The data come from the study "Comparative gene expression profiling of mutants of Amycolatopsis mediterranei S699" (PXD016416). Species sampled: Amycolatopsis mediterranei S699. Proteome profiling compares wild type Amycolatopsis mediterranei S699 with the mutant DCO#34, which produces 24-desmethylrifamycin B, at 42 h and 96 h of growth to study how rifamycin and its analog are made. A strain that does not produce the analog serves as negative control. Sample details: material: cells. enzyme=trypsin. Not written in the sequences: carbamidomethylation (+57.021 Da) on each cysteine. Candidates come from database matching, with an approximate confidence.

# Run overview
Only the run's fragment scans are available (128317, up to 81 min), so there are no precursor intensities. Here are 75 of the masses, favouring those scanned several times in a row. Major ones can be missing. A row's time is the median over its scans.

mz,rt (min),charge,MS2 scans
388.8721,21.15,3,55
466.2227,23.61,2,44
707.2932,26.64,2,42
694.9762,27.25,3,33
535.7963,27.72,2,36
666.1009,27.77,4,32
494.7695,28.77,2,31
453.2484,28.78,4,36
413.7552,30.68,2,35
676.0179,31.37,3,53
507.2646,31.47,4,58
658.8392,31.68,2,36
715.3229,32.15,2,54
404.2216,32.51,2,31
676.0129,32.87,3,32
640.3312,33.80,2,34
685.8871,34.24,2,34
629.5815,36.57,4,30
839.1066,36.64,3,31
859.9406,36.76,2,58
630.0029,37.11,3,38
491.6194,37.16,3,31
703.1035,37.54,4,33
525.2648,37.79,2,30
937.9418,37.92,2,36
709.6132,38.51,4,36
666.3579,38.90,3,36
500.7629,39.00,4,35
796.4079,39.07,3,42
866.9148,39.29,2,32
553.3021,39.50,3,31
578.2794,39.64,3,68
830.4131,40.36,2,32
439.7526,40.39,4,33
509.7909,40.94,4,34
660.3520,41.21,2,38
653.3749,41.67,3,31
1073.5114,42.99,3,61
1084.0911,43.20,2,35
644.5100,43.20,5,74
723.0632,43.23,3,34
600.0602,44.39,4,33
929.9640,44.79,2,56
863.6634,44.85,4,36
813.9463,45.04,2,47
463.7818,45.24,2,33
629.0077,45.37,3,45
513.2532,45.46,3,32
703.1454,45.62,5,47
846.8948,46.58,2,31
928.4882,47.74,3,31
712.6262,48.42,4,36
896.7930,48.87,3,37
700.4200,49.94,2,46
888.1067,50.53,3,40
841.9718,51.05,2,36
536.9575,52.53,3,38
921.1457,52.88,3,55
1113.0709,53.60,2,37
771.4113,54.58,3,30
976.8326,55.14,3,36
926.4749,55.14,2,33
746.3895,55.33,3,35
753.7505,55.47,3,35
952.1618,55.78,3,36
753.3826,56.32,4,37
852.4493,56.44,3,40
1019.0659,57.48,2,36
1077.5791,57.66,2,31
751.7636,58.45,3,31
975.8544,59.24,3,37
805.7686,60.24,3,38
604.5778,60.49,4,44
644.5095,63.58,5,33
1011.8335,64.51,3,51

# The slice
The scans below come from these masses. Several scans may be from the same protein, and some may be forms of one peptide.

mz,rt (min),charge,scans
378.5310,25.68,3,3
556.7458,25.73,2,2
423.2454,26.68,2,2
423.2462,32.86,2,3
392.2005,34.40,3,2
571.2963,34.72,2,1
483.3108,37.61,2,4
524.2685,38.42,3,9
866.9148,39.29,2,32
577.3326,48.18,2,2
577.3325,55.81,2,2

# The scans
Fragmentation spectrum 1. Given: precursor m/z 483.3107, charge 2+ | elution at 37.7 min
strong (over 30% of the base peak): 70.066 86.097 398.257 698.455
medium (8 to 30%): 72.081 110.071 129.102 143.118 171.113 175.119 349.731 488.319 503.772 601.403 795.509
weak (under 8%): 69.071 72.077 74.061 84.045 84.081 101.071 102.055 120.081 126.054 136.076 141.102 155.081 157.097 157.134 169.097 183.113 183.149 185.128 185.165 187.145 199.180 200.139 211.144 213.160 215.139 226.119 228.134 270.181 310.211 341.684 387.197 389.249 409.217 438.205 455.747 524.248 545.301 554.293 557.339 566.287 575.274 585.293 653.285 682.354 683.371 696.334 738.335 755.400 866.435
Annotation:
| m/z | ion |
|---|---|
| 175.119 | y1 |
| 389.249 | y3 |
| 488.319 | y4 |
| 601.403 | y5 |
| 698.455 | y6 |
| 349.731 | y6^2+ |
| 795.509 | y7 |
| 398.257 | y7^2+ |
| 171.113 | b2 |
| 143.118 | a2 |
| 141.102 | internal AP-28 |
| 169.097 | internal AP |
| 183.149 | internal PL-28 |
| 185.165 | internal LV-28 |
| 187.145 | internal IT-28 |
| 211.144 | internal PL |
| 213.160 | internal LV |
| 215.139 | internal IT |
| 310.211 | internal PLV |
| 70.066 | imm P |
| 72.081 | imm V |
| 74.061 | imm T |
| 86.097 | imm L/I |
Proposed peptide: VAPPLVITR
Estimated confidence: 0.99
Also possible: none found
From: ornithine aminotransferase (RAM_13640, A0A9R0U821)

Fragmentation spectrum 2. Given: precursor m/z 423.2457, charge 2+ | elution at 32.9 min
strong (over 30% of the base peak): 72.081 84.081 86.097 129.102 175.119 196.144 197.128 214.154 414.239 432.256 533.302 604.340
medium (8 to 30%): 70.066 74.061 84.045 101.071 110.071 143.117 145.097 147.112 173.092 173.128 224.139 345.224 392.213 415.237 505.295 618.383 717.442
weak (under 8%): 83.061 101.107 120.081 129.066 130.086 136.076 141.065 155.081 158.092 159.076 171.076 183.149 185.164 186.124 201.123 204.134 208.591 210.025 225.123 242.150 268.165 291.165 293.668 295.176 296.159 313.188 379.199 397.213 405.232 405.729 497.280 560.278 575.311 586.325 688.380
Annotation:
| m/z | ion |
|---|---|
| 175.119 | y1 |
| 345.224 | y3 |
| 432.256 | y4 |
| 533.302 | y5 |
| 604.340 | y6 |
| 242.150 | b2 |
| 313.188 | b3 |
| 158.092 | y1-17 |
| 586.325 | y6-18 |
| 293.668 | y6-18^2+ |
| 224.139 | b2-18 |
| 225.123 | b2-17 |
| 295.176 | b3-18 |
| 296.159 | b3-17 |
| 101.071 | a1 |
| 214.154 | a2 |
| 145.097 | internal AT-28 |
| 155.081 | internal AT-18 |
| 173.092 | internal AT |
| 74.061 | imm T |
| 84.045 | imm Q-17 |
| 86.097 | imm L/I |
Proposed peptide: QLATSGIR
Estimated confidence: 0.99
Also possible: none found
From: Uncharacterized protein (RAM_44040, A0A9R0P6U2)
Likely also present: KVLLTSGK (2+, m/z 423.28): y1 147.112, y2 204.134, y3 291.165, y4 392.213, y5 505.295, y6 618.383

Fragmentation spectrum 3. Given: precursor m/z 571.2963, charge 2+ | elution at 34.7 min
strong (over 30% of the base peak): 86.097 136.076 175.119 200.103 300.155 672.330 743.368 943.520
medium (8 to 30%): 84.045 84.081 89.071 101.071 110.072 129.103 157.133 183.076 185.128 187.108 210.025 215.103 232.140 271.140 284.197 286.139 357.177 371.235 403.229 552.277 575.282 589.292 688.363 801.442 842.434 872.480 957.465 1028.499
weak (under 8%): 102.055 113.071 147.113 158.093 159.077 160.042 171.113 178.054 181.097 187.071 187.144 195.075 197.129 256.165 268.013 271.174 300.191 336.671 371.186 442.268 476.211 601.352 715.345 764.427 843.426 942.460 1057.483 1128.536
Annotation:
| m/z | ion |
|---|---|
| 175.119 | y1 |
| 403.229 | y3 |
| 575.282 | y5 |
| 672.330 | y6 |
| 336.671 | y6^2+ |
| 743.368 | y7 |
| 842.434 | y8 |
| 957.465 | y9 |
| 1028.499 | y10 |
| 185.128 | b2 |
| 300.155 | b3 |
| 158.093 | y1-17 |
| 157.133 | a2 |
| 159.077 | internal AD-28 |
| 171.113 | internal VA |
| 187.071 | internal AD |
| 187.108 | internal DV-28 |
| 215.103 | internal DV |
| 286.139 | internal ADV |
| 357.177 | internal ADVA |
| 86.097 | imm L/I |
Proposed peptide: LADVAPGDLDR
Estimated confidence: 0.99
Also possible: none found
From: Aspartate aminotransferase family protein (RAM_21580, A0A9R0NY45)
Likely also present: AQAALVLEDGR (2+, m/z 571.81): b2 200.103, y2 232.140, b3 271.140, y4 476.211, y5 589.292, y6 688.363, y7 801.442, y8 872.480, y9 943.520

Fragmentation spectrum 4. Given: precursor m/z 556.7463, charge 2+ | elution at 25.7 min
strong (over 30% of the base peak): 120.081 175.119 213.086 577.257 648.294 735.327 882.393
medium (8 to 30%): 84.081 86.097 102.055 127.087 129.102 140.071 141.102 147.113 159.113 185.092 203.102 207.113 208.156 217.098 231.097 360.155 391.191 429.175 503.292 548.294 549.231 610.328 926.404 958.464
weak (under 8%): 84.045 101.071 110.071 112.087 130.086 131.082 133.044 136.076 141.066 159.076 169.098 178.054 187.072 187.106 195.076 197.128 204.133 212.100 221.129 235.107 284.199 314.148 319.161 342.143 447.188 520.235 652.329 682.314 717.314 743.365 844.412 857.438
Annotation:
| m/z | ion |
|---|---|
| 175.119 | y1 |
| 391.191 | y3 |
| 520.235 | y4 |
| 577.257 | y5 |
| 648.294 | y6 |
| 735.327 | y7 |
| 882.393 | y8 |
| 231.097 | b2 |
| 717.314 | y7-18 |
| 213.086 | b2-18 |
| 360.155 | b3-18 |
| 447.188 | b4-18 |
| 102.055 | a1 |
| 203.102 | a2 |
| 131.082 | internal SA-28 |
| 141.066 | internal SA-18 |
| 159.076 | internal SA |
| 187.072 | internal GE |
| 207.113 | internal FS-28 |
| 217.098 | internal FS-18 |
| 235.107 | internal FS |
| 84.045 | imm E-18 |
| 112.087 | imm R-17 |
| 120.081 | imm F |
Proposed peptide: ETFSAGESER
Estimated confidence: 0.99
Also possible: none found
From: Aspartate aminotransferase family protein (RAM_21580, A0A9R0NY45)

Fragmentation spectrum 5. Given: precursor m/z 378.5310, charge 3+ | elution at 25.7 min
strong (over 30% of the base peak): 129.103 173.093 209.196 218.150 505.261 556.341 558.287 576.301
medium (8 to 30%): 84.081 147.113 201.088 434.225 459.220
Annotation:
| m/z | ion |
|---|---|
| 147.113 | y1 |
| 218.150 | y2 |
| 434.225 | y4 |
| 505.261 | y5 |
| 576.301 | y6 |
| 173.093 | b3^2+ |
| 459.220 | b4 |
| 558.287 | b5 |
| 129.103 | y1-18 |
| 201.088 | internal EA |
| 84.081 | imm K-17 |
Proposed peptide: SKENVAASEAK
Estimated confidence: 0.99
Also possible: none found
From: Uncharacterized protein (RAM_44040, A0A9R0P6U2)

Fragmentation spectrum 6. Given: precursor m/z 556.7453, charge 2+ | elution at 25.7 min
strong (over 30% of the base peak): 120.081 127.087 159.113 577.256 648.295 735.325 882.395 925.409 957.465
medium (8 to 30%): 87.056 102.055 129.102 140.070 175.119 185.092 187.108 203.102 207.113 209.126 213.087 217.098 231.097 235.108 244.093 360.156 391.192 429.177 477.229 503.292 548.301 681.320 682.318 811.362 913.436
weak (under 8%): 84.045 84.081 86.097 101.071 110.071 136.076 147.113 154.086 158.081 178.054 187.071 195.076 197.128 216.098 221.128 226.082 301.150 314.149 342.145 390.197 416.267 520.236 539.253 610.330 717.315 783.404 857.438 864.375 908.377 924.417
Same precursor as scan 4 and at about the same time. Shared peaks include that scan's b2, y1, y3, y4, y5, y6, y7 and y8.
Annotation:
| m/z | ion |
|---|---|
| 175.119 | y1 |
| 391.192 | y3 |
| 520.236 | y4 |
| 577.256 | y5 |
| 648.295 | y6 |
| 735.325 | y7 |
| 882.395 | y8 |
| 231.097 | b2 |
| 717.315 | y7-18 |
| 864.375 | y8-18 |
| 213.087 | b2-18 |
| 360.156 | b3-18 |
| 102.055 | a1 |
| 203.102 | a2 |
| 187.071 | internal GE |
| 207.113 | internal FS-28 |
| 216.098 | internal SAG |
| 217.098 | internal FS-18 |
| 235.108 | internal FS |
| 84.045 | imm E-18 |
| 120.081 | imm F |
Proposed peptide: ETFSAGESER
Estimated confidence: 0.99
Also possible: none found
From: Aspartate aminotransferase family protein (RAM_21580, A0A9R0NY45)
Likely also present: SVNEGFSGGEK (2+, m/z 555.76): y1 147.113, b2 187.108, b3 301.150, y4 390.197, y5 477.229, y7 681.320

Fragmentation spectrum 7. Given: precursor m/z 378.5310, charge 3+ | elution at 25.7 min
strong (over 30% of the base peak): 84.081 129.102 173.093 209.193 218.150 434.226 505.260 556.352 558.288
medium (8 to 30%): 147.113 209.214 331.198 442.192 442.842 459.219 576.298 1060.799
Same precursor as scan 5 and at about the same time. Recurring here: that scan's b3^2+, b4, b5, y1, y2, y4, y5 and y6.
Annotation:
| m/z | ion |
|---|---|
| 147.113 | y1 |
| 218.150 | y2 |
| 434.226 | y4 |
| 505.260 | y5 |
| 576.298 | y6 |
| 173.093 | b3^2+ |
| 459.219 | b4 |
| 558.288 | b5 |
| 129.102 | y1-18 |
| 442.192 | b4-17 |
| 84.081 | imm K-17 |
Proposed peptide: SKENVAASEAK
Estimated confidence: 0.99
Also possible: none found
From: Uncharacterized protein (RAM_44040, A0A9R0P6U2)

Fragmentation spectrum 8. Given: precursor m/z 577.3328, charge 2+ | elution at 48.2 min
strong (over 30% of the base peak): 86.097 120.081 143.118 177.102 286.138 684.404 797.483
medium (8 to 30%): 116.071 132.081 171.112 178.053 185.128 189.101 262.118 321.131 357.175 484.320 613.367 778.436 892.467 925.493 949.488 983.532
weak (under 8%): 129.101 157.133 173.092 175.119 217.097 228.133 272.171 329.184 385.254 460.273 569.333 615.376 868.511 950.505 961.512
Annotation:
| m/z | ion |
|---|---|
| 116.071 | y1 |
| 272.171 | y2 |
| 385.254 | y3 |
| 484.320 | y4 |
| 613.367 | y5 |
| 684.404 | y6 |
| 797.483 | y7 |
| 868.511 | y8 |
| 171.112 | b2 |
| 286.138 | b3 |
| 357.175 | b4 |
| 143.118 | a2 |
| 157.133 | internal AI-28 |
| 185.128 | internal AI |
| 86.097 | imm L/I |
Proposed peptide: GIDAIAEVIRP
Estimated confidence: 0.99
Also possible: none found
From: ornithine aminotransferase (RAM_13640, A0A9R0U821)

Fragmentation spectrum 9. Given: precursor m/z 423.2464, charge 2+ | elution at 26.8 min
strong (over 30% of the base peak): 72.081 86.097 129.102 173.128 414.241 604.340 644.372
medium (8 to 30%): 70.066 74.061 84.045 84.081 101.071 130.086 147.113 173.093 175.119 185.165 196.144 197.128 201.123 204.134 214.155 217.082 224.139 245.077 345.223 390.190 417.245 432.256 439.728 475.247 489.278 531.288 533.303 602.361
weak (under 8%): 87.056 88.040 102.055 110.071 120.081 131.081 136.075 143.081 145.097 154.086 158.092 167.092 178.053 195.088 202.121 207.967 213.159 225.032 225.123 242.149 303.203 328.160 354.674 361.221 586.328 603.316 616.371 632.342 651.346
The same precursor as scan 2, but 6 min earlier. The peaks in common include that scan's b2, y1, y3, y4, y5 and y6.
Annotation:
| m/z | ion |
|---|---|
| 175.119 | y1 |
| 345.223 | y3 |
| 432.256 | y4 |
| 533.303 | y5 |
| 604.340 | y6 |
| 242.149 | b2 |
| 158.092 | y1-17 |
| 586.328 | y6-18 |
| 224.139 | b2-18 |
| 225.123 | b2-17 |
| 101.071 | a1 |
| 214.155 | a2 |
| 74.061 | imm T |
| 84.045 | imm Q-17 |
| 86.097 | imm L/I |
Proposed peptide: QLATSGIR
Estimated confidence: 0.99
Also possible: none found
From: Uncharacterized protein (RAM_44040, A0A9R0P6U2)
Likely also present: TVLNGGVGK (2+, m/z 422.75): y1 147.113, b2 201.123, y2 204.134, y3 303.203, y5 417.245, y6 531.288, y7 644.372

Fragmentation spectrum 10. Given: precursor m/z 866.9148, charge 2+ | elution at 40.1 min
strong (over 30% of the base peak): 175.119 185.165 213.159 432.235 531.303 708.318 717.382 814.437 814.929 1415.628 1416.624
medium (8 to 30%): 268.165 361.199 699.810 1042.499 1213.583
Annotation: none made
Proposed peptide: none found

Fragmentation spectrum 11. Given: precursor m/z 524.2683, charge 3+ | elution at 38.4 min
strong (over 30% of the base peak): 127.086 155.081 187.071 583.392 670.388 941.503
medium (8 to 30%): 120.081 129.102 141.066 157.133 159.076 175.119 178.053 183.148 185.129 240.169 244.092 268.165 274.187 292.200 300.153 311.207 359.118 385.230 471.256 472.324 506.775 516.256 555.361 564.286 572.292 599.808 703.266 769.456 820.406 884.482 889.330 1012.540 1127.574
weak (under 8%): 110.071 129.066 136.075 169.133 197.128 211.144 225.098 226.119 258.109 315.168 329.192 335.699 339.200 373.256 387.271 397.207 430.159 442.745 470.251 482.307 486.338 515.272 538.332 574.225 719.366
Annotation:
| m/z | ion |
|---|---|
| 175.119 | y1 |
| 274.187 | y2 |
| 387.271 | y3 |
| 486.338 | y4 |
| 583.392 | y5 |
| 292.200 | y5^2+ |
| 225.098 | b2 |
| 574.225 | b5 |
| 703.266 | b6 |
| 889.330 | b8 |
| 110.071 | imm H |
| 136.075 | imm Y |
Proposed peptide: HSAYDEADVPVIVR
Estimated confidence: 0.99
Also possible: none found
From: Aspartate aminotransferase family protein (RAM_21580, A0A9R0NY45)
Likely also present: QTTFGWGPR (2+, m/z 525.26): y3 329.192, y4 515.272, y5 572.292, y7 820.406

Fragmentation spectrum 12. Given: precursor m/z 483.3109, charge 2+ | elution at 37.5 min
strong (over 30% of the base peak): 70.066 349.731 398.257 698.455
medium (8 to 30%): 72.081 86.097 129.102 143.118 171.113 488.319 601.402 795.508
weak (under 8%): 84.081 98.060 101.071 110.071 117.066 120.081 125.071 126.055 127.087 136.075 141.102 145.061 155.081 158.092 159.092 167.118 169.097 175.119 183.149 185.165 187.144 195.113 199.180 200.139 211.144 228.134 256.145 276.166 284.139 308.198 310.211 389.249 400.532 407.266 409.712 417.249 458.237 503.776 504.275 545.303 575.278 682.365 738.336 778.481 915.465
The same precursor as scan 1 and at about the same time. The peaks in common include that scan's y1, y3, y4, y5, y6, y6^2+, y7 and y7^2+.
Annotation:
| m/z | ion |
|---|---|
| 175.119 | y1 |
| 276.166 | y2 |
| 389.249 | y3 |
| 488.319 | y4 |
| 601.402 | y5 |
| 698.455 | y6 |
| 349.731 | y6^2+ |
| 795.508 | y7 |
| 398.257 | y7^2+ |
| 171.113 | b2 |
| 158.092 | y1-17 |
| 778.481 | y7-17 |
| 143.118 | a2 |
| 141.102 | internal AP-28 |
| 167.118 | internal PP-28 |
| 169.097 | internal AP |
| 183.149 | internal PL-28 |
| 195.113 | internal PP |
| 211.144 | internal PL |
| 308.198 | internal PPL |
| 310.211 | internal PLV |
| 407.266 | internal PPLV |
| 70.066 | imm P |
| 72.081 | imm V |
| 86.097 | imm L/I |
Proposed peptide: VAPPLVITR
Estimated confidence: 0.99
Also possible: none found
From: ornithine aminotransferase (RAM_13640, A0A9R0U821)

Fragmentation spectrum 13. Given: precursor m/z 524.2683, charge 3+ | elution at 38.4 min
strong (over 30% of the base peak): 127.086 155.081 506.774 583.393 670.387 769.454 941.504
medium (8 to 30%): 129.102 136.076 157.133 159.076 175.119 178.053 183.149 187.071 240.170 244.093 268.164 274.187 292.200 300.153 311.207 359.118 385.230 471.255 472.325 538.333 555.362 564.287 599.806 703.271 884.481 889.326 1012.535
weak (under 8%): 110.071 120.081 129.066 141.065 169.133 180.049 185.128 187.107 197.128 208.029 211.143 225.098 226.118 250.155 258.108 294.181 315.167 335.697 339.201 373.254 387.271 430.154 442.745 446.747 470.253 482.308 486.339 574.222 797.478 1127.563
The same precursor as scan 11 and at about the same time. Shared peaks include that scan's b6, b8, y1, y2, y3, y4, y5 and y5^2+.
Annotation:
| m/z | ion |
|---|---|
| 175.119 | y1 |
| 274.187 | y2 |
| 387.271 | y3 |
| 486.339 | y4 |
| 583.393 | y5 |
| 292.200 | y5^2+ |
| 797.478 | y7 |
| 225.098 | b2 |
| 574.222 | b5 |
| 703.271 | b6 |
| 889.326 | b8 |
| 110.071 | imm H |
| 136.076 | imm Y |
Proposed peptide: HSAYDEADVPVIVR
Estimated confidence: 0.99
Also possible: none found
From: Aspartate aminotransferase family protein (RAM_21580, A0A9R0NY45)

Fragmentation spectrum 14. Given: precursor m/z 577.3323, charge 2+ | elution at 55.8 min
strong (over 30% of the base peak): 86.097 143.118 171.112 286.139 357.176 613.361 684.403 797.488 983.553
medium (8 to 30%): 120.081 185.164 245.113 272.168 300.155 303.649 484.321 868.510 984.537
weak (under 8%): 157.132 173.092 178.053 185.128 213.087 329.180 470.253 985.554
Same precursor as scan 8, but 8 min later. The peaks in common include scan 8's b3, b4, y2, y4, y5, y6, y7 and y8.
Annotation:
| m/z | ion |
|---|---|
| 272.168 | y2 |
| 484.321 | y4 |
| 613.361 | y5 |
| 684.403 | y6 |
| 797.488 | y7 |
| 868.510 | y8 |
| 983.553 | y9 |
| 171.112 | b2 |
| 286.139 | b3 |
| 357.176 | b4 |
| 470.253 | b5 |
| 143.118 | a2 |
| 329.180 | a4 |
| 157.132 | internal AI-28 |
| 185.128 | internal AI |
| 300.155 | internal IDA |
| 86.097 | imm L/I |
Proposed peptide: GIDAIAEVIRP
Estimated confidence: 0.99
Also possible: none found
From: ornithine aminotransferase (RAM_13640, A0A9R0U821)

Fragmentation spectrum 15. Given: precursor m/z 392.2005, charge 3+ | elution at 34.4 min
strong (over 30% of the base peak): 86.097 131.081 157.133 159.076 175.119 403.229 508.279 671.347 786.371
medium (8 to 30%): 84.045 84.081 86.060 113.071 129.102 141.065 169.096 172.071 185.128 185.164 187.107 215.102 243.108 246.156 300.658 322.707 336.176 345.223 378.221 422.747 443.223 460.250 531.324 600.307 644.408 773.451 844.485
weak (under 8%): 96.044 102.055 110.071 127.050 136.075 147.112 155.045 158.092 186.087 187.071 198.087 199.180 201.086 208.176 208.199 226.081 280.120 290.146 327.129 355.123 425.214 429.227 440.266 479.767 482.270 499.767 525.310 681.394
Annotation: none made
Proposed peptide: no peptide assigned
A peptide near this m/z would explain some peaks: GTGNAELKLDR (3+, m/z 391.88): b2 159.076, y1 175.119, y2 290.146, y3 403.229, y4 531.324, y5 644.408, y6 773.451, y7 844.485

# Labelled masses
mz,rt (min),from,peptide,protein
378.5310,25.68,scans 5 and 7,SKENVAASEAK,Uncharacterized protein (A0A9R0P6U2)
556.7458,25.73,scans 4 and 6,ETFSAGESER,Aspartate aminotransferase family protein (A0A9R0NY45)
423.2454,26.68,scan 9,QLATSGIR,Uncharacterized protein (A0A9R0P6U2)
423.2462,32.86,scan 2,QLATSGIR,Uncharacterized protein (A0A9R0P6U2)
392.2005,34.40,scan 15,unlabelled,-
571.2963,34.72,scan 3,LADVAPGDLDR,Aspartate aminotransferase family protein (A0A9R0NY45)
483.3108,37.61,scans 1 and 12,VAPPLVITR,ornithine aminotransferase (A0A9R0U821)
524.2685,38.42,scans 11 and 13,HSAYDEADVPVIVR,Aspartate aminotransferase family protein (A0A9R0NY45)
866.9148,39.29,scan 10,unlabelled,-
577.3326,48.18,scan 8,GIDAIAEVIRP,ornithine aminotransferase (A0A9R0U821)
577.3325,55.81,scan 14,GIDAIAEVIRP,ornithine aminotransferase (A0A9R0U821)

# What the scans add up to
- Scans 1, 8, 12 and 14: 2 peptides of ornithine aminotransferase (RAM_13640, A0A9R0U821). These scans cover residues 386-394 and 400-410 of its 410 residues.
- Scans 2, 5, 7 and 9: 2 peptides of Uncharacterized protein (RAM_44040, A0A9R0P6U2). These scans cover residues 2-12 and 79-86 of its 247 residues.
- Scans 3, 4, 6, 11 and 13: 3 peptides of Aspartate aminotransferase family protein (RAM_21580, A0A9R0NY45). These scans cover residues 22-35, 99-109 and 388-397 of its 455 residues.